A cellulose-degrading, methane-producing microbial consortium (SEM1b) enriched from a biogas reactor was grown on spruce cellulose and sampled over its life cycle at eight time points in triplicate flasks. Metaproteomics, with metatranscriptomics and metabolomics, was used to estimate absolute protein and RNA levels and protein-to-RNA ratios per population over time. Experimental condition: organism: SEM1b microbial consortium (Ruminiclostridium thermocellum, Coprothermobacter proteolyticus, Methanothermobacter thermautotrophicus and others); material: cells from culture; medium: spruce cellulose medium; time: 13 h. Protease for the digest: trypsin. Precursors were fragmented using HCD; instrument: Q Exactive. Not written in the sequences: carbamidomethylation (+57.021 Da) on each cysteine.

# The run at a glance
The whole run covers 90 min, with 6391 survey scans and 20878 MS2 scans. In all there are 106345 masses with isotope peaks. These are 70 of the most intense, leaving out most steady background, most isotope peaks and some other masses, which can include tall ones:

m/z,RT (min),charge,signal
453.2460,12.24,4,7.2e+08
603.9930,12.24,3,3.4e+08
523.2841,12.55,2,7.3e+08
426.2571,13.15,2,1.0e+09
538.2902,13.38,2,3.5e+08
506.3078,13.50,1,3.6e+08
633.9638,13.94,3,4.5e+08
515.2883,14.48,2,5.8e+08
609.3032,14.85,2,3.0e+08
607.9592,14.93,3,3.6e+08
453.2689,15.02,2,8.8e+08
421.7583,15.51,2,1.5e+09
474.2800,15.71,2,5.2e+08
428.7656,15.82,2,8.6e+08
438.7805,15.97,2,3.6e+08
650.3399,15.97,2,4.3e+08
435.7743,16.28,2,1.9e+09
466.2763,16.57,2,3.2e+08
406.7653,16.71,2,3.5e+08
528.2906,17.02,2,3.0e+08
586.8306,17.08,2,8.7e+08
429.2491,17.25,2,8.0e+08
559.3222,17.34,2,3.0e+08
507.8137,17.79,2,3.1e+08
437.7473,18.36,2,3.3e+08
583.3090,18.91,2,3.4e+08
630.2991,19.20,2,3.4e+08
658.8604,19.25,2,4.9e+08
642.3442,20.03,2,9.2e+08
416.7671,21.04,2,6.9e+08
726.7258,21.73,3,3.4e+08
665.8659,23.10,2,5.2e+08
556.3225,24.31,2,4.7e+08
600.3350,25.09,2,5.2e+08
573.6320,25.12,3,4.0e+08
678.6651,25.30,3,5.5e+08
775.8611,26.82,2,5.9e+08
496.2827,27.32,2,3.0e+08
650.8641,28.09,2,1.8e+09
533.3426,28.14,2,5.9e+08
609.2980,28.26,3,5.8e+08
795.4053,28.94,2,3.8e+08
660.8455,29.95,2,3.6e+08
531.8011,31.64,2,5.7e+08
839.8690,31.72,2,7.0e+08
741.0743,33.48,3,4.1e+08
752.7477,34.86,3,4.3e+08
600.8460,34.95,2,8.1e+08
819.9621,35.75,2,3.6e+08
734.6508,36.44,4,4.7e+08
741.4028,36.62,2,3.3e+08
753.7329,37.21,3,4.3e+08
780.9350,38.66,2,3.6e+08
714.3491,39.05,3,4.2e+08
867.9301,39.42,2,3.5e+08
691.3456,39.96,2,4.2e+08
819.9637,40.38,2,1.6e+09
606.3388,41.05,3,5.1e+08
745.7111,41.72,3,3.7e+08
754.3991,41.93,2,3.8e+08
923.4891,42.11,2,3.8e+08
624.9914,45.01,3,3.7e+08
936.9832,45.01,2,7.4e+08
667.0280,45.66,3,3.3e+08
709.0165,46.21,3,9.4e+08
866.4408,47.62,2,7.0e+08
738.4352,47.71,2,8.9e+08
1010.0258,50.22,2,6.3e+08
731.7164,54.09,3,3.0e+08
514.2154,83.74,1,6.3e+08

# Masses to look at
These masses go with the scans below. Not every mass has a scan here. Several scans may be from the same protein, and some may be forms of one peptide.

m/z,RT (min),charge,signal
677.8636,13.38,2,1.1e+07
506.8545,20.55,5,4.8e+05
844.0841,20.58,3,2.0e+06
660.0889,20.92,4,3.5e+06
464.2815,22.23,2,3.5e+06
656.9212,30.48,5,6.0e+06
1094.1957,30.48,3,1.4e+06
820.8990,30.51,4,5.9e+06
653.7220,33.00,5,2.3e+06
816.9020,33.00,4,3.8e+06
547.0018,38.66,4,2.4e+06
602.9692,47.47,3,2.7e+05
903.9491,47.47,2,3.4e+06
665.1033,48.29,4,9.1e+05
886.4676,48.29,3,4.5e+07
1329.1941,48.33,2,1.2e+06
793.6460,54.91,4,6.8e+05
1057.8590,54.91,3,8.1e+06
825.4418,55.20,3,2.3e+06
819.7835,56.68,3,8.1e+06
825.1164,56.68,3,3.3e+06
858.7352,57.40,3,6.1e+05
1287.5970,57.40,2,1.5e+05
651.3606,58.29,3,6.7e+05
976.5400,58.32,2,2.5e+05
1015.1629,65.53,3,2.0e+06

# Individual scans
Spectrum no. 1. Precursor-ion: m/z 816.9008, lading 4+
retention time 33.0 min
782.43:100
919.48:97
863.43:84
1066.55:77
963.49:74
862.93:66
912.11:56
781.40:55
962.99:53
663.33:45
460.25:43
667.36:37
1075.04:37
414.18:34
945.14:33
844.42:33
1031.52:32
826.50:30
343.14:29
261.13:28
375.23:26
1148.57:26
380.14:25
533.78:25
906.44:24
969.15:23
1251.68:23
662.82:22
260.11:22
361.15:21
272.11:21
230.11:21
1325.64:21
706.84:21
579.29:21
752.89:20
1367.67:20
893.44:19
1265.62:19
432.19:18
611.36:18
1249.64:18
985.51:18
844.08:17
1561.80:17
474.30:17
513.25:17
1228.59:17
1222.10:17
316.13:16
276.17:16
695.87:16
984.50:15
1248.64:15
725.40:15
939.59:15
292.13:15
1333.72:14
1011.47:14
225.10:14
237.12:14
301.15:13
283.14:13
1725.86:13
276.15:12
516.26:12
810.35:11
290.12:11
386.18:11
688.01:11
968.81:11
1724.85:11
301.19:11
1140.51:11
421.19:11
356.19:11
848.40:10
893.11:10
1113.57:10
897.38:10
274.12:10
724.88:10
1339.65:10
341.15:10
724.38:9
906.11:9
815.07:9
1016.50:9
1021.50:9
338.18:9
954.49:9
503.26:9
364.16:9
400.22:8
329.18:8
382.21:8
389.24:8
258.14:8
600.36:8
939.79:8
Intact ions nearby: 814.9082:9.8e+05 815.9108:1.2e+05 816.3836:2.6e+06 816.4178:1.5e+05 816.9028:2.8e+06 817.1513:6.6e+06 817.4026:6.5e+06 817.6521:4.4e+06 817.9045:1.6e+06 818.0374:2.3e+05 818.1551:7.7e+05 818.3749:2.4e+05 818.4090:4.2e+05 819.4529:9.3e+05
What it could be: {"AMGTAVGFSFFSHSIYGGGGPGIFHGNHVVTR": 0.99}
Fragment annotation: y2 = 276.17 | y3 = 375.23 | y4 = 474.30 | y5 = 611.36 | y6 = 725.40 | y7 = 782.43 | y8 = 919.48 | y8++ = 460.25 | y9 = 1066.55 | y9++ = 533.78 | y9+++ = 356.19 | y12 = 1333.72 | y12++ = 667.36 | y13++ = 695.87 | y14++ = 724.38 | y15++ = 752.89 | y16 = 1561.80 | y16++ = 781.40 | y17 = 1724.85 | y17++ = 862.93 | y19++ = 962.99 | y20++ = 1031.52 | y20+++ = 688.01 | y21++ = 1075.04 | y22++ = 1148.57 | y23++ = 1222.10 | y23+++ = 815.07 | y24++ = 1265.62 | y24+++ = 844.08 | y25+++ = 893.11 | y26++ = 1367.67 | y26+++ = 912.11 | y27+++ = 945.14 | y28+++ = 968.81 | y30+++ = 1021.50 | b3 = 260.11 | b4 = 361.15 | b5 = 432.19 | b4-H2O = 343.14 | b5-H2O = 414.18 | b6-H2O = 513.25 | SH internal = 225.10 | GTA internal = 230.11 | MGT-H2O internal = 272.11 | GFS-H2O internal = 274.12 | MGT internal = 290.12 | GFS internal = 292.13 | GTAV internal = 329.18 | HSI internal = 338.18 | y14++ 13C = 724.88 | y24+++ 13C = 844.42 | y17++ 13C = 863.43 | y25+++ 13C = 893.44 | y19++ 13C = 963.49 | y28+++ 13C = 969.15 | y17 13C = 1725.86

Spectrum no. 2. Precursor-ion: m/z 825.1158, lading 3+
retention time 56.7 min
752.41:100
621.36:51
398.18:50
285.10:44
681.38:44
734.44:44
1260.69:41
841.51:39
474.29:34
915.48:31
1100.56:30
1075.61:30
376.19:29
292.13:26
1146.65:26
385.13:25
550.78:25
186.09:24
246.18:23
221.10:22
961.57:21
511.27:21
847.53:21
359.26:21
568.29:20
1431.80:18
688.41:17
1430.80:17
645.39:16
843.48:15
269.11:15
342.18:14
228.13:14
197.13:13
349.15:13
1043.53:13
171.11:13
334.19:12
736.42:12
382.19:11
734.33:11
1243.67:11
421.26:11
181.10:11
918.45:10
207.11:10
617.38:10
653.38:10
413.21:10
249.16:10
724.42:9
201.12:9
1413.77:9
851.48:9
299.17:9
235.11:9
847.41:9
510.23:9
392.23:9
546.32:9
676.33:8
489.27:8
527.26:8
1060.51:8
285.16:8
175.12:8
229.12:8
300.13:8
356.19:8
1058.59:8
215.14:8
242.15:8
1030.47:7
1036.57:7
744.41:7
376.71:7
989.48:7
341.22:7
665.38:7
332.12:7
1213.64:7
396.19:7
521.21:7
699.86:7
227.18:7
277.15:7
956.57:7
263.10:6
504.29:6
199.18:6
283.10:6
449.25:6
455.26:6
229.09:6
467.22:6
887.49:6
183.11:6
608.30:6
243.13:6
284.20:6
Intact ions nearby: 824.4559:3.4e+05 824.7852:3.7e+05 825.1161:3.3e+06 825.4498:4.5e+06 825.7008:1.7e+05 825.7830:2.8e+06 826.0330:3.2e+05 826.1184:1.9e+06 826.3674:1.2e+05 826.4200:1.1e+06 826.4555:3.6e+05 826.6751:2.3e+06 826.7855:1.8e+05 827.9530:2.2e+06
What it could be: {"M(ox)HLLGLAYQGLNANNLLFDLVK": 0.99}
Fragment annotation: y2 = 246.18 | y3 = 359.26 | y4 = 474.29 | y5 = 621.36 | y6 = 734.44 | y7 = 847.53 | y8 = 961.57 | y9 = 1075.61 | y10 = 1146.65 | y11 = 1260.69 | y13 = 1430.80 | b2 = 285.10 | b3 = 398.18 | b4 = 511.27 | b5 = 568.29 | b6 = 681.38 | b7 = 752.41 | b7++ = 376.71 | b8 = 915.48 | b9 = 1043.53 | b10 = 1100.56 | b10++ = 550.78 | b11 = 1213.64 | b13++ = 699.86 | y9-NH3 = 1058.59 | y11-NH3 = 1243.67 | y13-NH3 = 1413.77 | b2-CH4SO = 221.10 | b3-CH4SO = 334.19 | b5-CH4SO = 504.29 | b6-CH4SO = 617.38 | b7-CH4SO = 688.41 | b8-CH4SO = 851.48 | a6 = 653.38 | a7 = 724.42 | LG internal = 171.11 | QG internal = 186.09 | LL-CO internal = 199.18 | DL-CO internal = 201.12 | AY-CO internal = 207.11 | LL internal = 227.18 | LN internal = 228.13 | NN internal = 229.09 | DL internal = 229.12 | AY internal = 235.11 | GLA internal = 242.15 | FD internal = 263.10 | LLG internal = 284.20 | GLN internal = 285.16 | YQ internal = 292.13 | QGL internal = 299.17 | NAN internal = 300.13 | NLL internal = 341.22 | NNL internal = 342.18 | YQG internal = 349.15 | GLNA internal = 356.19 | LFD internal = 376.19 | QGLN internal = 413.21 | NNLL internal = 455.26 | LLFD internal = 489.27 | y13 13C = 1431.80

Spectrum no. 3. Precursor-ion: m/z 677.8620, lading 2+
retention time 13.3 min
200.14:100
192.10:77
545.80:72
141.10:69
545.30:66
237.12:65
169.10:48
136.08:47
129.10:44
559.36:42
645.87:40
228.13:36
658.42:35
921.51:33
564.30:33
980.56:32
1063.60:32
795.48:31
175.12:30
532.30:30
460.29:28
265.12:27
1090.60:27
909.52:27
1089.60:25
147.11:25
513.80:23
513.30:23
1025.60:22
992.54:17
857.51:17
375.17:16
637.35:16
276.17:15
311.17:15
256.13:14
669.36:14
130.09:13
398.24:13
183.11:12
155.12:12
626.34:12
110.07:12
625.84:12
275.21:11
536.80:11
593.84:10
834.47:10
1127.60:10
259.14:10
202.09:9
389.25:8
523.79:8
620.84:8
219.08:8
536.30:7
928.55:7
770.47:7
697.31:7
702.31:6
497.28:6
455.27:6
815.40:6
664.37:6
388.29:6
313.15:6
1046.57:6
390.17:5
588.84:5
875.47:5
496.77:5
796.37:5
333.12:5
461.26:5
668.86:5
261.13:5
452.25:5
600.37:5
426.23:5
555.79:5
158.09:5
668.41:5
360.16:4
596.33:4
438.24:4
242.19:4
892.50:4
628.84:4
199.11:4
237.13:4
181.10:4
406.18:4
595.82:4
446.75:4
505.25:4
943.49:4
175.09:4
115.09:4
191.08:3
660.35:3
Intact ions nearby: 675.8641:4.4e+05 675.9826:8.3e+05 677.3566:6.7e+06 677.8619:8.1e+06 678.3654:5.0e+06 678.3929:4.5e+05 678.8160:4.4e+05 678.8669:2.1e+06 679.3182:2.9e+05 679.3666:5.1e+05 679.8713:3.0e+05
What it could be: {"NIM(ox)ANHVVAITR": 0.90}
Fragment annotation: y1 = 175.12 | y2 = 276.17 | y3 = 389.25 | y4 = 460.29 | y5 = 559.36 | y6 = 658.42 | y7 = 795.48 | y7++ = 398.24 | y8 = 909.52 | y8++ = 455.27 | y9 = 980.56 | y10 = 1127.60 | y10++ = 564.30 | y11++ = 620.84 | b2 = 228.13 | b3 = 375.17 | b6 = 697.31 | b7 = 796.37 | y1-NH3 = 158.09 | y2-NH3 = 259.14 | y8-NH3 = 892.50 | y8-NH3++ = 446.75 | y10-CH4SO = 1063.60 | y10-CH4SO++ = 532.30 | y10-NH3++ = 555.79 | y11-CH4SO++ = 588.84 | b3-CH4SO = 311.17 | a2 = 200.14 | precursor-CH4SO++ = 645.87 | precursor-H2O++ = 668.86 | precursor-NH3++ = 669.36 | M(ox)AN internal = 333.12 | H immonium = 110.07

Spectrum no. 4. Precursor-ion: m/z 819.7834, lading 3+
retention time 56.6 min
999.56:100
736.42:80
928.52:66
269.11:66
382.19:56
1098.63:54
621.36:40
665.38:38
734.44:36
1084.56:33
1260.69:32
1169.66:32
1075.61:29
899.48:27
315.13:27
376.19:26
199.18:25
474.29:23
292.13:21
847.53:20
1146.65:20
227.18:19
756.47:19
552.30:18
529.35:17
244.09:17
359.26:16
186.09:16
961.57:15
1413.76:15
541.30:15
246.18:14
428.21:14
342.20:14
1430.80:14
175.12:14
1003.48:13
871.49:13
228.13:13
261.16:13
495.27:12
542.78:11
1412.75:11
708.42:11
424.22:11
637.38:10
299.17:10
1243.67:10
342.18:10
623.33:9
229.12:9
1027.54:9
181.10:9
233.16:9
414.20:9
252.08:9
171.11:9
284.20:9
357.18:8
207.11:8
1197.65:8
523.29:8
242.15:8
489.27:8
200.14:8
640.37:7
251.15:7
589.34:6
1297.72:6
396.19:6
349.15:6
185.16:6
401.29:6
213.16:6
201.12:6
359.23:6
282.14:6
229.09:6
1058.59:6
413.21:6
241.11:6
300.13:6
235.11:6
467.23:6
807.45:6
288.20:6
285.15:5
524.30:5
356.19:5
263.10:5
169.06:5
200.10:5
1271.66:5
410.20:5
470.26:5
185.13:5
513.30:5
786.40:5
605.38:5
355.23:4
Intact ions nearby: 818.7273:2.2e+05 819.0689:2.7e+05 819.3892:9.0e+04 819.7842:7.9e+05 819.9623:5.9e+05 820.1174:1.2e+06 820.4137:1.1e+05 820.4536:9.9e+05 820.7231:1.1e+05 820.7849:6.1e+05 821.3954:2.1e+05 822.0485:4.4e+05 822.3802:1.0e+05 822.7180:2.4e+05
Relative to scan 2, the neutral mass is about 16.00 Da lighter. Shared peaks include that scan's y5, y6, y7, y8, y9, y10, y11 and y13. Shifted by that mass: scan 2's b2 to 269.11, b3 to 382.19, b4 to 495.27, b5 to 552.30, b6 to 665.38.
What it could be: {"MHLLGLAYQGLNANNLLFDLVK": 0.99}
Fragment annotation: y2 = 246.18 | y3 = 359.26 | y4 = 474.29 | y5 = 621.36 | y6 = 734.44 | y7 = 847.53 | y8 = 961.57 | y9 = 1075.61 | y10 = 1146.65 | y11 = 1260.69 | y13 = 1430.80 | b2 = 269.11 | b3 = 382.19 | b4 = 495.27 | b5 = 552.30 | b6 = 665.38 | b7 = 736.42 | b8 = 899.48 | b9 = 1027.54 | b10 = 1084.56 | b10++ = 542.78 | b11 = 1197.65 | y9-NH3 = 1058.59 | y11-NH3 = 1243.67 | y13-NH3 = 1413.76 | a2 = 241.11 | a5 = 524.30 | a6 = 637.38 | a7 = 708.42 | LG internal = 171.11 | LA internal = 185.13 | LV-CO internal = 185.16 | QG internal = 186.09 | LN-CO internal = 200.14 | DL-CO internal = 201.12 | AY-CO internal = 207.11 | LV internal = 213.16 | LN internal = 228.13 | NN internal = 229.09 | DL internal = 229.12 | LF-CO internal = 233.16 | AY internal = 235.11 | GLA internal = 242.15 | HL internal = 251.15 | LF internal = 261.16 | FD internal = 263.10 | LLG internal = 284.20 | GLN internal = 285.15 | YQ internal = 292.13 | QGL internal = 299.17 | NAN internal = 300.13 | NNL internal = 342.18 | YQG internal = 349.15 | LGLA internal = 355.23 | GLNA internal = 356.19 | LFD internal = 376.19 | QGLN internal = 413.21 | LLFD internal = 489.27
Probable co-eluting peptide: LLDQAVAGDNIGALLR, charge 2, m/z 819.96; its peaks: y1 = 175.12 | b2 = 227.18 | y2 = 288.20 | b3 = 342.20 | y3 = 401.29 | b4 = 470.26 | y5 = 529.35 | b5 = 541.30 | b6 = 640.37 | y7 = 756.47 | y8 = 871.49 | y9 = 928.52 | y10 = 999.56 | y11 = 1098.63 | y12 = 1169.66 | y13 = 1297.72 | y14 = 1412.75

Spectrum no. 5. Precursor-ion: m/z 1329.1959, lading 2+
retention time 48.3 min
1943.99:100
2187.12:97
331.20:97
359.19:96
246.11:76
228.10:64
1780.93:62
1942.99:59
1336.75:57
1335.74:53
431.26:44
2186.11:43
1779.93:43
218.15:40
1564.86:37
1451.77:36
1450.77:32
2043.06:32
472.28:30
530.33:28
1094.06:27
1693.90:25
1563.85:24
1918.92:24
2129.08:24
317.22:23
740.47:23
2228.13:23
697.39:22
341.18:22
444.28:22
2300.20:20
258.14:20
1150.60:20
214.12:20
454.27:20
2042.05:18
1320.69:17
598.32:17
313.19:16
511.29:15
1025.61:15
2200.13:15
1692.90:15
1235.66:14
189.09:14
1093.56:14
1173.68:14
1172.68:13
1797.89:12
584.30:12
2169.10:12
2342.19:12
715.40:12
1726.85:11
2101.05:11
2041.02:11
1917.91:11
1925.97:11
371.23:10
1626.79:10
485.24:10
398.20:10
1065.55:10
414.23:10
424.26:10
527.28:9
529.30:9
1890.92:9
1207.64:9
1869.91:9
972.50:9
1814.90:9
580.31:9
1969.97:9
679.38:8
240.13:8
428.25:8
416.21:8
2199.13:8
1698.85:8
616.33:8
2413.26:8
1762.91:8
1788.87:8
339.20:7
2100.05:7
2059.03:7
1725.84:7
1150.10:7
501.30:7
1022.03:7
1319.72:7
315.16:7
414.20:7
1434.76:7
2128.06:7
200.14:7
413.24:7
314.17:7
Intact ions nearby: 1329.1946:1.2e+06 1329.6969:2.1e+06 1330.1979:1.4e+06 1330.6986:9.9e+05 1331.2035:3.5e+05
What it could be: {"TSGLIGSVYSEIDYFREPIVNVAK": 0.99}
Fragment annotation: y2 = 218.15 | y3 = 317.22 | y4 = 431.26 | y5 = 530.33 | y7 = 740.47 | y9 = 1025.61 | y10 = 1172.68 | y11 = 1335.74 | y12 = 1450.77 | y13 = 1563.85 | y14 = 1692.90 | y15 = 1779.93 | y16 = 1942.99 | y17 = 2042.05 | y18 = 2129.08 | y19 = 2186.11 | y19++ = 1093.56 | y20++ = 1150.10 | b2 = 189.09 | b3 = 246.11 | b4 = 359.19 | b5 = 472.28 | b6 = 529.30 | b7 = 616.33 | b8 = 715.40 | b16 = 1788.87 | b17 = 1917.91 | b19 = 2128.06 | y2-H2O = 200.14 | y4-NH3 = 414.23 | y15-NH3 = 1762.91 | y16-NH3 = 1925.97 | y19-NH3 = 2169.10 | b3-H2O = 228.10 | b4-H2O = 341.18 | b5-H2O = 454.27 | b6-H2O = 511.29 | b7-H2O = 598.32 | b8-H2O = 697.39 | a4 = 331.20 | a5 = 444.28 | a6 = 501.30 | a19 = 2100.05 | precursor-NH3++ = 1320.69 | VN internal = 214.12 | SGL-H2O internal = 240.13 | SGL internal = 258.14 | VNV internal = 313.19 | SGLI internal = 371.23 | PIVN internal = 424.26 | y19++ 13C = 1094.06 | y10 13C = 1173.68 | y11 13C = 1336.75 | y12 13C = 1451.77 | y13 13C = 1564.86 | y14 13C = 1693.90 | y15 13C = 1780.93 | b17 13C = 1918.92 | y16 13C = 1943.99 | y17 13C = 2043.06 | a19 13C = 2101.05 | y19 13C = 2187.12

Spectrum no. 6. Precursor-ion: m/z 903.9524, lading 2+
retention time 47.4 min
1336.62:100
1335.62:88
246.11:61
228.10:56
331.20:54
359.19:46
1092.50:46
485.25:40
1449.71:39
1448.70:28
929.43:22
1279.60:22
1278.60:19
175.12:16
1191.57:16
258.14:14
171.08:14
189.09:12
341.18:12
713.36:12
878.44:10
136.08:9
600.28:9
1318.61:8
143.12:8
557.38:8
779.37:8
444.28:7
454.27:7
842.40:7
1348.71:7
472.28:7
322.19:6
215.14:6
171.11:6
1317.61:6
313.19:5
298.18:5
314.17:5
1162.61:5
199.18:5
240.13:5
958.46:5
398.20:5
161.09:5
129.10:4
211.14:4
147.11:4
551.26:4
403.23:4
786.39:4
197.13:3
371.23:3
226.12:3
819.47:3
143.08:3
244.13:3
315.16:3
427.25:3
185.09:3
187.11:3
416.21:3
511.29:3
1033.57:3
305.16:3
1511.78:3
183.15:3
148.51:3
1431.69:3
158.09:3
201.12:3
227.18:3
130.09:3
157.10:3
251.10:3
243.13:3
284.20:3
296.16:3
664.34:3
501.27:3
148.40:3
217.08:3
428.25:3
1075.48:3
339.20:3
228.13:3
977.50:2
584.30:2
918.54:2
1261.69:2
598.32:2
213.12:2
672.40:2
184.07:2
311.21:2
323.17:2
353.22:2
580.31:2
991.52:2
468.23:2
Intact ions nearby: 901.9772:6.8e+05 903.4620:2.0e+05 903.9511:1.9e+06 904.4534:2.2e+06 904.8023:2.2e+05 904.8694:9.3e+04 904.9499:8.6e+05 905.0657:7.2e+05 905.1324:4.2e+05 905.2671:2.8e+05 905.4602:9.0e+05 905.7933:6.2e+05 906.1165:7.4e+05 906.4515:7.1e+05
Compared with scan 5, the neutral mass is about 850.49 Da lighter. The peaks in common include scan 5's b2, b3, b4 and b5. Moved by the same mass: that scan's y9 to 175.12 (y1 here), y10 to 322.19 (y2 here), y11 to 485.25 (y3 here), y12 to 600.28 (y4 here), y13 to 713.36 (y5 here).
What it could be: {"TSGLIGSVYSEIDYFR": 0.99}
Fragment annotation: y1 = 175.12 | y2 = 322.19 | y3 = 485.25 | y4 = 600.28 | y5 = 713.36 | y6 = 842.40 | y7 = 929.43 | y8 = 1092.50 | y9 = 1191.57 | y10 = 1278.60 | y11 = 1335.62 | y12 = 1448.70 | b2 = 189.09 | b3 = 246.11 | b4 = 359.19 | b5 = 472.28 | y1-NH3 = 158.09 | y2-NH3 = 305.16 | y3-NH3 = 468.23 | y11-H2O = 1317.61 | b2-H2O = 171.08 | b3-H2O = 228.10 | b4-H2O = 341.18 | b5-H2O = 454.27 | b6-H2O = 511.29 | b7-H2O = 598.32 | a2 = 161.09 | a4 = 331.20 | a5 = 444.28 | GL-CO internal = 143.12 | GL internal = 171.11 | SV internal = 187.11 | LI-CO internal = 199.18 | EI-CO internal = 215.14 | SE internal = 217.08 | GSV-H2O internal = 226.12 | LI internal = 227.18 | SGL-H2O internal = 240.13 | EI internal = 243.13 | GSV internal = 244.13 | YS internal = 251.10 | SGL internal = 258.14 | GLI internal = 284.20 | SGLI internal = 371.23 | Y immonium = 136.08 | y10 13C = 1279.60 | y11-H2O 13C = 1318.61 | y11 13C = 1336.62 | y12 13C = 1449.71

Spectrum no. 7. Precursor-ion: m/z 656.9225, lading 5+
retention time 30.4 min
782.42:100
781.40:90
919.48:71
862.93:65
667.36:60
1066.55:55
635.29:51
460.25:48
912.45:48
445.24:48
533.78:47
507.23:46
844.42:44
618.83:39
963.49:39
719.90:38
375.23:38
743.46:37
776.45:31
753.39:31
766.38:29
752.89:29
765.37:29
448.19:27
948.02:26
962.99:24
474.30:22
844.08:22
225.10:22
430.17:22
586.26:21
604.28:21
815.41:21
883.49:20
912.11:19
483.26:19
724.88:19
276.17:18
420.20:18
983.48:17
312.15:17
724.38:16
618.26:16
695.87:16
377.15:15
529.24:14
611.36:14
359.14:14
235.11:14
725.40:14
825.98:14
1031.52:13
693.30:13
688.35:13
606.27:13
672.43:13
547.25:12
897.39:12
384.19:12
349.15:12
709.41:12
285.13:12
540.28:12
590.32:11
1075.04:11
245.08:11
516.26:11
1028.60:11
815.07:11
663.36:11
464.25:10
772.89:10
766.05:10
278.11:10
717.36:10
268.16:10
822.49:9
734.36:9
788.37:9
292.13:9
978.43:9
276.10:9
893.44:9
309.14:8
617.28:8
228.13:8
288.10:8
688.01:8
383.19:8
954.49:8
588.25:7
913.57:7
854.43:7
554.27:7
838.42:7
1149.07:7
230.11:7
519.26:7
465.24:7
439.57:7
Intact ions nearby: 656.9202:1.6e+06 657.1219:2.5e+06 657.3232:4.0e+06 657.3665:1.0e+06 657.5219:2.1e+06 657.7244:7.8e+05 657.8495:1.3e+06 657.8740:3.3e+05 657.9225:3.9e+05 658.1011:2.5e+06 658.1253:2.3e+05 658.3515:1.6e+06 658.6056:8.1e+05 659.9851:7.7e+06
Against scan 1, the neutral mass is about 16.00 Da heavier. The peaks in common include that scan's y17++, y19++, y20++, y20+++, y21++, y23+++, y24+++ and y26+++. Moved by the same mass: that scan's b3 to 276.10, b4 to 377.15, b5 to 448.19.
What it could be: {"AM(ox)GTAVGFSFFSHSIYGGGGPGIFHGNHVVTR": 0.99}
Fragment annotation: y2 = 276.17 | y3 = 375.23 | y4 = 474.30 | y5 = 611.36 | y6 = 725.40 | y7 = 782.42 | y8 = 919.48 | y8++ = 460.25 | y9 = 1066.55 | y9++ = 533.78 | y10++ = 590.32 | y11++ = 618.83 | y12++ = 667.36 | y12+++ = 445.24 | y13++ = 695.87 | y13+++ = 464.25 | y14++ = 724.38 | y14+++ = 483.26 | y15++ = 752.89 | y16++ = 781.40 | y17++ = 862.93 | y19++ = 962.99 | y20++ = 1031.52 | y20+++ = 688.01 | y21++ = 1075.04 | y22+++ = 766.05 | y23+++ = 815.07 | y24+++ = 844.08 | y26+++ = 912.11 | b3 = 276.10 | b4 = 377.15 | b5 = 448.19 | b6 = 547.25 | b7 = 604.28 | y16-NH3++ = 772.89 | y17-NH3++ = 854.43 | y19-NH3++ = 954.49 | b4-H2O = 359.14 | b5-CH4SO = 384.19 | b5-H2O = 430.17 | b6-H2O = 529.24 | b7-CH4SO = 540.28 | b7-H2O = 586.26 | a4 = 349.15 | SH internal = 225.10 | AVG internal = 228.13 | GTA internal = 230.11 | FS internal = 235.11 | PGI internal = 268.16 | YGG internal = 278.11 | FH internal = 285.13 | GFS internal = 292.13 | y20+++ 13C = 688.35 | y14++ 13C = 724.88 | y15++ 13C = 753.39 | y23+++ 13C = 815.41 | y24+++ 13C = 844.42 | y26+++ 13C = 912.45 | y19++ 13C = 963.49

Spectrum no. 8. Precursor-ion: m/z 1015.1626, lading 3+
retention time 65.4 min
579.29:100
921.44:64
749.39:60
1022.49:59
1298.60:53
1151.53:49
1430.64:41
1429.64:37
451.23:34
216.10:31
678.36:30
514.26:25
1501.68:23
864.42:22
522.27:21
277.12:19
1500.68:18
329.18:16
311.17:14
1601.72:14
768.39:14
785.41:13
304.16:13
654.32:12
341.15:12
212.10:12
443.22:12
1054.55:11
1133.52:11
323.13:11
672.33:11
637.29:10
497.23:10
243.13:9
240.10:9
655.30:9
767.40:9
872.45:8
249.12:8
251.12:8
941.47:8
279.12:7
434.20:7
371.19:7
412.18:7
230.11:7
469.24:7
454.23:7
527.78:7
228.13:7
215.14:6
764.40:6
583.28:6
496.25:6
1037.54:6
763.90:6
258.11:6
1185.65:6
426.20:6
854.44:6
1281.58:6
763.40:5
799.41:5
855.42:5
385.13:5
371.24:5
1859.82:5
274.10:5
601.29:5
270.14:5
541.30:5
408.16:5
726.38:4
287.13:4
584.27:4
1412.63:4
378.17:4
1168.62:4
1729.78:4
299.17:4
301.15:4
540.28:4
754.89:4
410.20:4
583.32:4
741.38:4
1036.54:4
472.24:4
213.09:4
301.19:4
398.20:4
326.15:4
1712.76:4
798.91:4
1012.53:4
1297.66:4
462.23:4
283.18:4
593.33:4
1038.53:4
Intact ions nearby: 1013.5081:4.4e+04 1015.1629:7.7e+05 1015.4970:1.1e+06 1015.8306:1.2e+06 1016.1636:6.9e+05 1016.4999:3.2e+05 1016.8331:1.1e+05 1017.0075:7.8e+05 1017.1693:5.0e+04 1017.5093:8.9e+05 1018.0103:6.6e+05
What it could be: {"NTLNASALSSILEQTAMFETGDAVGAFER": 0.99}
Fragment annotation: y2 = 304.16 | y3 = 451.23 | y4 = 522.27 | y5 = 579.29 | y6 = 678.36 | y7 = 749.39 | y8 = 864.42 | y9 = 921.44 | y10 = 1022.49 | y11 = 1151.53 | y12 = 1298.60 | y13 = 1429.64 | y14 = 1500.68 | y15 = 1601.72 | y16 = 1729.78 | b2 = 216.10 | b3 = 329.18 | b4 = 443.22 | b5 = 514.26 | b6 = 601.29 | b7 = 672.33 | b8 = 785.41 | b9 = 872.45 | b12 = 1185.65 | y2-NH3 = 287.13 | y3-NH3 = 434.20 | y11-H2O = 1133.52 | y12-NH3 = 1281.58 | y16-NH3 = 1712.76 | b3-H2O = 311.17 | b4-NH3 = 426.20 | b5-H2O = 496.25 | b5-NH3 = 497.23 | b6-H2O = 583.28 | b6-NH3 = 584.27 | b7-H2O = 654.32 | b7-NH3 = 655.30 | b8-H2O = 767.40 | b8-NH3 = 768.39 | b9-H2O = 854.44 | b9-NH3 = 855.42 | b10-H2O = 941.47 | b11-H2O = 1054.55 | b12-NH3 = 1168.62 | b13-NH3 = 1297.66 | a3 = 301.19 | QT-H2O internal = 212.10 | TL internal = 215.14 | LN internal = 228.13 | QT internal = 230.11 | EQ-H2O internal = 240.10 | LE internal = 243.13 | FE-CO internal = 249.12 | MF-CO internal = 251.12 | EQ internal = 258.11 | TGD internal = 274.10 | FE internal = 277.12 | MF internal = 279.12 | LNA internal = 299.17 | QTA internal = 301.15 | LEQ internal = 371.19 | FET internal = 378.17 | MFE internal = 408.16 | LEQT internal = 472.24 | y13 13C = 1430.64 | y14 13C = 1501.68

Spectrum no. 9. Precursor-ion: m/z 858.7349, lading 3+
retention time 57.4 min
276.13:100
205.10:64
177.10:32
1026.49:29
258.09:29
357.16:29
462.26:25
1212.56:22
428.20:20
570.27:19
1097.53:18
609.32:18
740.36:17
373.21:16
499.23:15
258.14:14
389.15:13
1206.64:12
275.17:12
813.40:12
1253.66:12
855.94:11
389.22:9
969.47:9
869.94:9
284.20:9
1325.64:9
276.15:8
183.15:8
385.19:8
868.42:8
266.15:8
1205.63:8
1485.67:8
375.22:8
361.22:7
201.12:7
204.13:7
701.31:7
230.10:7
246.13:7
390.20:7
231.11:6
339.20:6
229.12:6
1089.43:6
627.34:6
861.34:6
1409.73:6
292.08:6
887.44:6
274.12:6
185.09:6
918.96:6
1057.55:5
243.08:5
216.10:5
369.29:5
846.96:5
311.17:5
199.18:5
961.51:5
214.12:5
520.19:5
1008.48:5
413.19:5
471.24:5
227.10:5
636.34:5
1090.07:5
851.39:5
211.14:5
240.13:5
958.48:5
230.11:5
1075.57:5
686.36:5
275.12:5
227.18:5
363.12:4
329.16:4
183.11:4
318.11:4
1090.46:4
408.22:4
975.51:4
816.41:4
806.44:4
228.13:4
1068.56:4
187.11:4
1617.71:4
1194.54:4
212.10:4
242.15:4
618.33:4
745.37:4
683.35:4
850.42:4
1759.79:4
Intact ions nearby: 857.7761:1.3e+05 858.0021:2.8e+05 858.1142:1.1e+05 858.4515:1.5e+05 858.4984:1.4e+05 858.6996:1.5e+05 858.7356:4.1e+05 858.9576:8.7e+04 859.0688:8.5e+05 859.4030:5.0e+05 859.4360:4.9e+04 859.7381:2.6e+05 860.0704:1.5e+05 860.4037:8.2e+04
What it could be: {"GFALPCVAAAMCLDAGTQMFSVEK": 0.99}
Fragment annotation: y2 = 276.15 | y3 = 375.22 | y4 = 462.26 | y5 = 609.32 | y6 = 740.36 | y7 = 868.42 | y8 = 969.47 | y9 = 1026.49 | y10 = 1097.53 | y11 = 1212.56 | y12 = 1325.64 | y13 = 1485.67 | b2 = 205.10 | b3 = 276.13 | b4 = 389.22 | b7 = 745.37 | b8 = 816.41 | b9 = 887.44 | b10 = 958.48 | y2-H2O = 258.14 | y7-H2O = 850.42 | y7-NH3 = 851.39 | y9-H2O = 1008.48 | y11-H2O = 1194.54 | a2 = 177.10 | a4 = 361.22 | LP-CO internal = 183.15 | SV internal = 187.11 | LD-CO internal = 201.12 | LP internal = 211.14 | TQ-H2O internal = 212.10 | AAA internal = 214.12 | LD internal = 229.12 | PC-CO internal = 230.10 | TQ internal = 230.11 | VAA internal = 242.15 | CL-CO internal = 246.13 | PC internal = 258.09 | CL internal = 274.12 | MC internal = 292.08 | PCV internal = 357.16 | AMC internal = 363.12 | CLD internal = 389.15 | PCVA internal = 428.20 | PCVAA internal = 499.23 | MCLD internal = 520.19 | PCVAAA internal = 570.27

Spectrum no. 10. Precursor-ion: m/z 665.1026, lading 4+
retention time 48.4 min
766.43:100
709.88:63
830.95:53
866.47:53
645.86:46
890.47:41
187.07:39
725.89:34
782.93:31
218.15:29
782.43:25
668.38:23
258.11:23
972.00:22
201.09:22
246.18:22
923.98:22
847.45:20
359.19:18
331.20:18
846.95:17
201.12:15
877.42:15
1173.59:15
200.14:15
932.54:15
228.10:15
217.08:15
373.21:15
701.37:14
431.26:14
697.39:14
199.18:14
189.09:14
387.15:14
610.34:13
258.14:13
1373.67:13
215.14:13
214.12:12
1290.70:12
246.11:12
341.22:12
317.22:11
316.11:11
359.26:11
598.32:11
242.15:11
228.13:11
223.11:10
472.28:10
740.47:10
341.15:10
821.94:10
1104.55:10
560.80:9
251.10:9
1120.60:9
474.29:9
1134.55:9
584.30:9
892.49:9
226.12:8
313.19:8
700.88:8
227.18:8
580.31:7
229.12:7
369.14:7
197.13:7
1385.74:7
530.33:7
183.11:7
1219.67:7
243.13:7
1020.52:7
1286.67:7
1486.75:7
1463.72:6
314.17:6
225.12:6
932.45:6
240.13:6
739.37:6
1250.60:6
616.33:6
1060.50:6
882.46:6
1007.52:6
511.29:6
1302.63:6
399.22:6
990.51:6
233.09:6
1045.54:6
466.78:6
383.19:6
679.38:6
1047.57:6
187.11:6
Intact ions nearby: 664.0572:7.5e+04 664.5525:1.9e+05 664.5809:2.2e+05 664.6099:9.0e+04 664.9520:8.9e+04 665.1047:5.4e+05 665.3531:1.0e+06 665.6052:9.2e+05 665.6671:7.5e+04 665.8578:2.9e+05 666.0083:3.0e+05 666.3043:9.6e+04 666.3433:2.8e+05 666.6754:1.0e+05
Same neutral mass as scan 5, in a different charge state and at about the same time. The peaks in common include scan 5's b4, b5, b7, y2, y3, y4, y5 and y7.
What it could be: {"TSGLIGSVYSEIDYFREPIVNVAK": 0.99}
Fragment annotation: y2 = 218.15 | y3 = 317.22 | y4 = 431.26 | y5 = 530.33 | y7 = 740.47 | y11++ = 668.38 | y12++ = 725.89 | y13++ = 782.43 | y14++ = 846.95 | y15++ = 890.47 | y16++ = 972.00 | b2 = 189.09 | b3 = 246.11 | b4 = 359.19 | b5 = 472.28 | b7 = 616.33 | y2-H2O = 200.14 | y2-NH3 = 201.12 | b3-H2O = 228.10 | b6-H2O = 511.29 | b7-H2O = 598.32 | b8-H2O = 697.39 | a4 = 331.20 | SGL-H2O internal = 240.13 | SGL internal = 258.14 | VNV internal = 313.19 | GLIG internal = 341.22 | y13++ 13C = 782.93 | y14++ 13C = 847.45

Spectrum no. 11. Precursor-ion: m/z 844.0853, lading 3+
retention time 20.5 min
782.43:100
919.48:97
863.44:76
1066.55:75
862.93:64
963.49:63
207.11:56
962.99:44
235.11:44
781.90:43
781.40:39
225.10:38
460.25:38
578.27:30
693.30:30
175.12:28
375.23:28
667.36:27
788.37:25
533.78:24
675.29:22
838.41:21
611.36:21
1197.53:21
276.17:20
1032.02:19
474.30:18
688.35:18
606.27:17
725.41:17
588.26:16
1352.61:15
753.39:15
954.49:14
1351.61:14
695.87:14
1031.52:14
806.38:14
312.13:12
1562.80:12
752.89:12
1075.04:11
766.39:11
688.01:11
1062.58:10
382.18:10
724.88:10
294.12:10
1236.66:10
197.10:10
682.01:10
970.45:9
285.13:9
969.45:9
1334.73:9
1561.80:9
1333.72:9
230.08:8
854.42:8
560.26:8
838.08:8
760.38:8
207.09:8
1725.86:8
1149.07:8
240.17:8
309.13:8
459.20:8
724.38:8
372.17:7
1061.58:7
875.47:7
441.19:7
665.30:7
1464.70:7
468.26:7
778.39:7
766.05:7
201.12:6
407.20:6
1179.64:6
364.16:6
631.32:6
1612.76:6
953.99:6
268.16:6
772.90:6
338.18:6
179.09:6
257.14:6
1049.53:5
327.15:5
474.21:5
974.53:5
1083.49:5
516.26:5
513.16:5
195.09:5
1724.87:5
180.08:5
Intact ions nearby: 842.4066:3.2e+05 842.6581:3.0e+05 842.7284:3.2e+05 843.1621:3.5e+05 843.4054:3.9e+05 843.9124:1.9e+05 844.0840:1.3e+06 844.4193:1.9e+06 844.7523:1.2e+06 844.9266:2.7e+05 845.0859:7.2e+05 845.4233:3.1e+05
Relative to scan 1, the neutral mass is about 734.34 Da lighter. The peaks in common include that scan's y15++, y16, y16++, y17, y17++, y19++, y20++ and y21++.
What it could be: {"SFFSHSIYGGGGPGIFHGNHVVTR": 0.99}
Fragment annotation: y1 = 175.12 | y2 = 276.17 | y3 = 375.23 | y4 = 474.30 | y5 = 611.36 | y6 = 725.41 | y7 = 782.43 | y8 = 919.48 | y8++ = 460.25 | y9 = 1066.55 | y9++ = 533.78 | y10 = 1179.64 | y11 = 1236.66 | y12 = 1333.72 | y12++ = 667.36 | y13++ = 695.87 | y14++ = 724.38 | y15++ = 752.89 | y16 = 1561.80 | y16++ = 781.40 | y17 = 1724.87 | y17++ = 862.93 | y19++ = 962.99 | y20++ = 1031.52 | y21++ = 1075.04 | y22+++ = 766.05 | b2 = 235.11 | b3 = 382.18 | b5 = 606.27 | b6 = 693.30 | b7 = 806.38 | b8 = 969.45 | b10 = 1083.49 | b12 = 1197.53 | b14 = 1351.61 | b15 = 1464.70 | y9-NH3 = 1049.53 | y17-NH3++ = 854.42 | y19-H2O++ = 953.99 | b3-H2O = 364.16 | b5-H2O = 588.26 | b6-H2O = 675.29 | b7-H2O = 788.37 | a2 = 207.11 | a5 = 578.27 | a6 = 665.30 | a7 = 778.39 | precursor-H2O+++ = 838.08 | precursor-NH3+++ = 838.41 | HG internal = 195.09 | SH-CO internal = 197.10 | SI internal = 201.12 | SH-H2O internal = 207.09 | SH internal = 225.10 | FH-CO internal = 257.14 | PGI internal = 268.16 | FH internal = 285.13 | SHS-H2O internal = 294.12 | HGN internal = 309.13 | SHS internal = 312.13 | HSI internal = 338.18 | FSH internal = 372.17 | FSHS internal = 459.20 | y14++ 13C = 724.88 | y15++ 13C = 753.39 | y22+++ 13C = 766.39 | y16++ 13C = 781.90 | y17++ 13C = 863.44 | y19++ 13C = 963.49 | b8 13C = 970.45 | y20++ 13C = 1032.02 | y12 13C = 1334.73 | b14 13C = 1352.61 | y16 13C = 1562.80 | y17 13C = 1725.86

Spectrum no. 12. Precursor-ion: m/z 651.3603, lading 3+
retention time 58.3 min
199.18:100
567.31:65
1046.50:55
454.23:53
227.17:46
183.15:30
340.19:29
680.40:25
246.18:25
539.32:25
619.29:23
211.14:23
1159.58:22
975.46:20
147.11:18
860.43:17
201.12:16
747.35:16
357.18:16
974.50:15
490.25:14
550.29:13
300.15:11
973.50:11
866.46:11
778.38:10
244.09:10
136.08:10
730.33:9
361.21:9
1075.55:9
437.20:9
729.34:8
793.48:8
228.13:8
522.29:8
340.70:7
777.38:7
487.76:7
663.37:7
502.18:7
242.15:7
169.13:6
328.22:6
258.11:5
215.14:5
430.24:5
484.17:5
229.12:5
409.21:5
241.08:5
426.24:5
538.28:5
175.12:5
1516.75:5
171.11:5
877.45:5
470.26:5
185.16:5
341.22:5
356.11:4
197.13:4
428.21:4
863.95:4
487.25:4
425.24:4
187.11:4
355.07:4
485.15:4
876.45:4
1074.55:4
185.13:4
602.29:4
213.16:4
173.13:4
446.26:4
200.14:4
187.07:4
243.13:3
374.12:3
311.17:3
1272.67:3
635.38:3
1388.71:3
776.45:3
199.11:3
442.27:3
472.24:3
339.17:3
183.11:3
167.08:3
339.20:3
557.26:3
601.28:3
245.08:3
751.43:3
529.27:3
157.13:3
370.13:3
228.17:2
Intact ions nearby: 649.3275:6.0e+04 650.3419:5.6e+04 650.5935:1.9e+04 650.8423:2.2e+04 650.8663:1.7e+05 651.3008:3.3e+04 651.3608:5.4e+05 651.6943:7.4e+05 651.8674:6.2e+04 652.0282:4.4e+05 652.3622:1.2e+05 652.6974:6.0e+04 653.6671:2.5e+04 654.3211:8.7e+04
What it could be: {"IIPLENIIADLQEEDVK": 0.99}
Fragment annotation: y1 = 147.11 | y2 = 246.18 | y3 = 361.21 | y4 = 490.25 | y5 = 619.29 | y6 = 747.35 | y7 = 860.43 | y8 = 975.46 | y9 = 1046.50 | y10 = 1159.58 | y11 = 1272.67 | b2 = 227.17 | b6 = 680.40 | b7 = 793.48 | y2-H2O = 228.17 | y4-H2O = 472.24 | y5-H2O = 601.28 | y6-H2O = 729.34 | b6-NH3 = 663.37 | b7-NH3 = 776.45 | a2 = 199.18 | IA-CO internal = 157.13 | IP-CO internal = 183.15 | IA internal = 185.13 | AD internal = 187.07 | NI-CO internal = 200.14 | DL-CO internal = 201.12 | IP internal = 211.14 | LE-CO internal = 215.14 | NI internal = 228.13 | DL internal = 229.12 | LQ internal = 242.15 | LE internal = 243.13 | EN internal = 244.09 | ED internal = 245.08 | QE internal = 258.11 | IAD internal = 300.15 | LEN-H2O internal = 339.17 | PLE internal = 340.19 | NII internal = 341.22 | EED-H2O internal = 356.11 | LEN internal = 357.18 | EED internal = 374.12 | ADLQ internal = 428.21 | PLEN internal = 454.23 | LENI internal = 470.26 | QEED internal = 502.18 | PLENI internal = 567.31
Probable co-eluting peptide: LITPVAMEEGLK, charge 2, m/z 650.86; its peaks: b3 = 328.22 | y4 = 446.26 | y7 = 777.38 | y8 = 876.45 | y9 = 973.50 | y10 = 1074.55

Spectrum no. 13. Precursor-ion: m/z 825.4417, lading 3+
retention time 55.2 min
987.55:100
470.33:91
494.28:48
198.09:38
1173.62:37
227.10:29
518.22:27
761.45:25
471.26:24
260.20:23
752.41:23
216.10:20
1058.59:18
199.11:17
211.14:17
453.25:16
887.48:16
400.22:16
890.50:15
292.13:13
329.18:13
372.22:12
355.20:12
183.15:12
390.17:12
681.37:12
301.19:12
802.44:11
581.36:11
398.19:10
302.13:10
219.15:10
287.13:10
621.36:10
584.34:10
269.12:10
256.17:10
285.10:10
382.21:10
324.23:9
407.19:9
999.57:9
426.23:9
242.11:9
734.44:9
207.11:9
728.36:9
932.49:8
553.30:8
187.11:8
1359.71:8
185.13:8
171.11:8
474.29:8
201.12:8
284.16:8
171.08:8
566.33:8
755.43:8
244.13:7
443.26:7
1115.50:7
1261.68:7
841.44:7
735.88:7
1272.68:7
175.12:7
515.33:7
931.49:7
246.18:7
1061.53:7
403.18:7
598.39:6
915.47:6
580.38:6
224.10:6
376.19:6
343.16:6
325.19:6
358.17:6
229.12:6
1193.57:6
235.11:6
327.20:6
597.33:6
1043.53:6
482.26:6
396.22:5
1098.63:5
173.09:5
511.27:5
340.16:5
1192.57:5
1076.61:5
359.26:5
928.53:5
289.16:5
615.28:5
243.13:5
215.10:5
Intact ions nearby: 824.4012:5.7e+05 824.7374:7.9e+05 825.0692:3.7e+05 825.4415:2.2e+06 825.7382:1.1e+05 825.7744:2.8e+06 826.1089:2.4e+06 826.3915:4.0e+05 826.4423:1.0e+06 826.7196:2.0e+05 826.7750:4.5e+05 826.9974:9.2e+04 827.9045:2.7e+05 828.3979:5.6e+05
What it could be: {"M(ox)HLLGLAYQGLN(deam)ANNLLFDLVK": 0.35, "M(ox)HLLGLAYQGLNAN(deam)NLLFDLVK": 0.25, "M(ox)HLLGLAYQGLNANN(deam)LLFDLVK": 0.25, "something unlisted": 0.15}
Fragment annotation for the first candidate: y2 = 246.18 | y3 = 359.26 | y4 = 474.29 | y5 = 621.36 | y6 = 734.44 | y11 = 1261.68 | b2 = 285.10 | b3 = 398.19 | b4 = 511.27 | b6 = 681.37 | b7 = 752.41 | b8 = 915.47 | b9 = 1043.53 | y9-NH3 = 1058.59 | a8 = 887.48

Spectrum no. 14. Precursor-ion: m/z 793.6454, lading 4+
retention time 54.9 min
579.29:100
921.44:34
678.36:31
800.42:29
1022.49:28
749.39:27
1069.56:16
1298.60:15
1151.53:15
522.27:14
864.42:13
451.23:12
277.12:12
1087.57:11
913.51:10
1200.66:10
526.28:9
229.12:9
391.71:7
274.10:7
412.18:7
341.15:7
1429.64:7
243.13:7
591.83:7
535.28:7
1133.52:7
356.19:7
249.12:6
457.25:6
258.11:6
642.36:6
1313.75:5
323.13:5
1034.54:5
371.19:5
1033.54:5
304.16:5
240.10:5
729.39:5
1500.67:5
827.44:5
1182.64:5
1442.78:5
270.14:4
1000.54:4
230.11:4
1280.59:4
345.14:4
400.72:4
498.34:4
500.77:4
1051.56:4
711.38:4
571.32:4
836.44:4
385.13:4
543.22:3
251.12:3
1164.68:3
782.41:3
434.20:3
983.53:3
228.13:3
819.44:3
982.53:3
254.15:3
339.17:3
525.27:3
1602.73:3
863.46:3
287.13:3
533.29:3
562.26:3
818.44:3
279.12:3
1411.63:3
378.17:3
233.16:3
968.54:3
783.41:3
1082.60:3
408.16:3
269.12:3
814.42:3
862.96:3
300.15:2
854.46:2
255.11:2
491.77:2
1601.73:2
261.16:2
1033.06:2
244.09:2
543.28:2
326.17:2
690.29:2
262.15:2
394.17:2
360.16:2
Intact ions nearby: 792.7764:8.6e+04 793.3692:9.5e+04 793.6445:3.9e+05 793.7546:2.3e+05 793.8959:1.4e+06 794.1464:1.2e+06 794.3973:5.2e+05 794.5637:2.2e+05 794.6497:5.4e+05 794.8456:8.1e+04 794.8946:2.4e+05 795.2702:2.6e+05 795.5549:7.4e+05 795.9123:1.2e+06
Against scan 8, the neutral mass is about 128.09 Da heavier. The peaks in common include scan 8's y8, y9, y10, y11, y12, y13, y14 and y15. Moved by the same mass: that scan's b4 to 571.32 (b5 here), b5 to 642.36 (b6 here), b6 to 729.39 (b7 here), b7 to 800.42 (b8 here), b8 to 913.51 (b9 here).
What it could be: {"KNTLNASALSSILEQTAMFETGDAVGAFER": 0.99}
Fragment annotation: y2 = 304.16 | y3 = 451.23 | y4 = 522.27 | y5 = 579.29 | y6 = 678.36 | y7 = 749.39 | y8 = 864.42 | y9 = 921.44 | y10 = 1022.49 | y11 = 1151.53 | y12 = 1298.60 | y13 = 1429.64 | y14 = 1500.67 | y15 = 1601.73 | b5 = 571.32 | b6 = 642.36 | b7 = 729.39 | b8 = 800.42 | b8++ = 400.72 | b9 = 913.51 | b9++ = 457.25 | b10 = 1000.54 | b10++ = 500.77 | b11 = 1087.57 | b12 = 1200.66 | b13 = 1313.75 | b14 = 1442.78 | b16++ = 836.44 | y2-NH3 = 287.13 | y3-NH3 = 434.20 | y5-NH3 = 562.26 | y11-H2O = 1133.52 | y12-H2O = 1280.59 | y13-H2O = 1411.63 | b7-H2O = 711.38 | b7-H2O++ = 356.19 | b8-H2O = 782.41 | b8-H2O++ = 391.71 | b10-H2O = 982.53 | b10-H2O++ = 491.77 | b11-H2O = 1069.56 | b11-H2O++ = 535.28 | b12-H2O = 1182.64 | b12-H2O++ = 591.83 | b16-H2O++ = 827.44 | b17-H2O++ = 862.96 | b17-NH3++ = 863.46 | LN internal = 228.13 | QT internal = 230.11 | EQ-H2O internal = 240.10 | LE internal = 243.13 | GDA internal = 244.09 | FE-CO internal = 249.12 | MF-CO internal = 251.12 | EQ internal = 258.11 | TGD internal = 274.10 | FE internal = 277.12 | MF internal = 279.12 | TGDA internal = 345.14 | FET-H2O internal = 360.16 | LEQ internal = 371.19 | FET internal = 378.17 | MFE internal = 408.16 | b10-H2O 13C = 983.53 | y15 13C = 1602.73

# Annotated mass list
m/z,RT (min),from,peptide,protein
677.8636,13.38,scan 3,NIM(ox)ANHVVAITR,mrtB
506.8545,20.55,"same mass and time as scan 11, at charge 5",SFFSHSIYGGGGPGIFHGNHVVTR,mrtB
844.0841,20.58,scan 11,SFFSHSIYGGGGPGIFHGNHVVTR,mrtB
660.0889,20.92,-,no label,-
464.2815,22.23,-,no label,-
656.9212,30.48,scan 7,AM(ox)GTAVGFSFFSHSIYGGGGPGIFHGNHVVTR,mrtB
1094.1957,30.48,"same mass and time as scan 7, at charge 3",AM(ox)GTAVGFSFFSHSIYGGGGPGIFHGNHVVTR,mrtB
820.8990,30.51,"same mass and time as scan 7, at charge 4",AM(ox)GTAVGFSFFSHSIYGGGGPGIFHGNHVVTR,mrtB
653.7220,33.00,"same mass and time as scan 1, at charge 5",AMGTAVGFSFFSHSIYGGGGPGIFHGNHVVTR,mrtB
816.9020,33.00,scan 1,AMGTAVGFSFFSHSIYGGGGPGIFHGNHVVTR,mrtB
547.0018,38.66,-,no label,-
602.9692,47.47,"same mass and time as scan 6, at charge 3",TSGLIGSVYSEIDYFR,mrtB
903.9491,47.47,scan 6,TSGLIGSVYSEIDYFR,mrtB
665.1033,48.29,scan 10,TSGLIGSVYSEIDYFREPIVNVAK,mrtB
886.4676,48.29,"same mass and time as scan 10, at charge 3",TSGLIGSVYSEIDYFREPIVNVAK,mrtB
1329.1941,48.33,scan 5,TSGLIGSVYSEIDYFREPIVNVAK,mrtB
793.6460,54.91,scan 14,KNTLNASALSSILEQTAMFETGDAVGAFER,mrtB
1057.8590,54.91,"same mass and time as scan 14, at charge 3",KNTLNASALSSILEQTAMFETGDAVGAFER,mrtB
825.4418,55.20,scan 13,M(ox)HLLGLAYQGLN(deam)ANNLLFDLVK (site uncertain),mrtB
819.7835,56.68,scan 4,MHLLGLAYQGLNANNLLFDLVK,mrtB
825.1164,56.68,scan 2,M(ox)HLLGLAYQGLNANNLLFDLVK,mrtB
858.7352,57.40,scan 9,GFALPCVAAAMCLDAGTQMFSVEK,mrtB
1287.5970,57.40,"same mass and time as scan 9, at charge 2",GFALPCVAAAMCLDAGTQMFSVEK,mrtB
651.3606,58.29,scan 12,IIPLENIIADLQEEDVK,aroB'
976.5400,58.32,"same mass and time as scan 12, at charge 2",IIPLENIIADLQEEDVK,aroB'
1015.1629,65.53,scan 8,NTLNASALSSILEQTAMFETGDAVGAFER,mrtB

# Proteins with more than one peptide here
- Scans 1, 2, 3, 4, 5, 6, 7, 8, 9, 10, 11, 13 and 14: 9 peptides of Methyl-coenzyme M reductase II subunit beta (mrtB, P21111, Methanothermobacter thermautotrophicus). These scans cover residues 194-257, 352-383 and 387-434 of its 443 residues.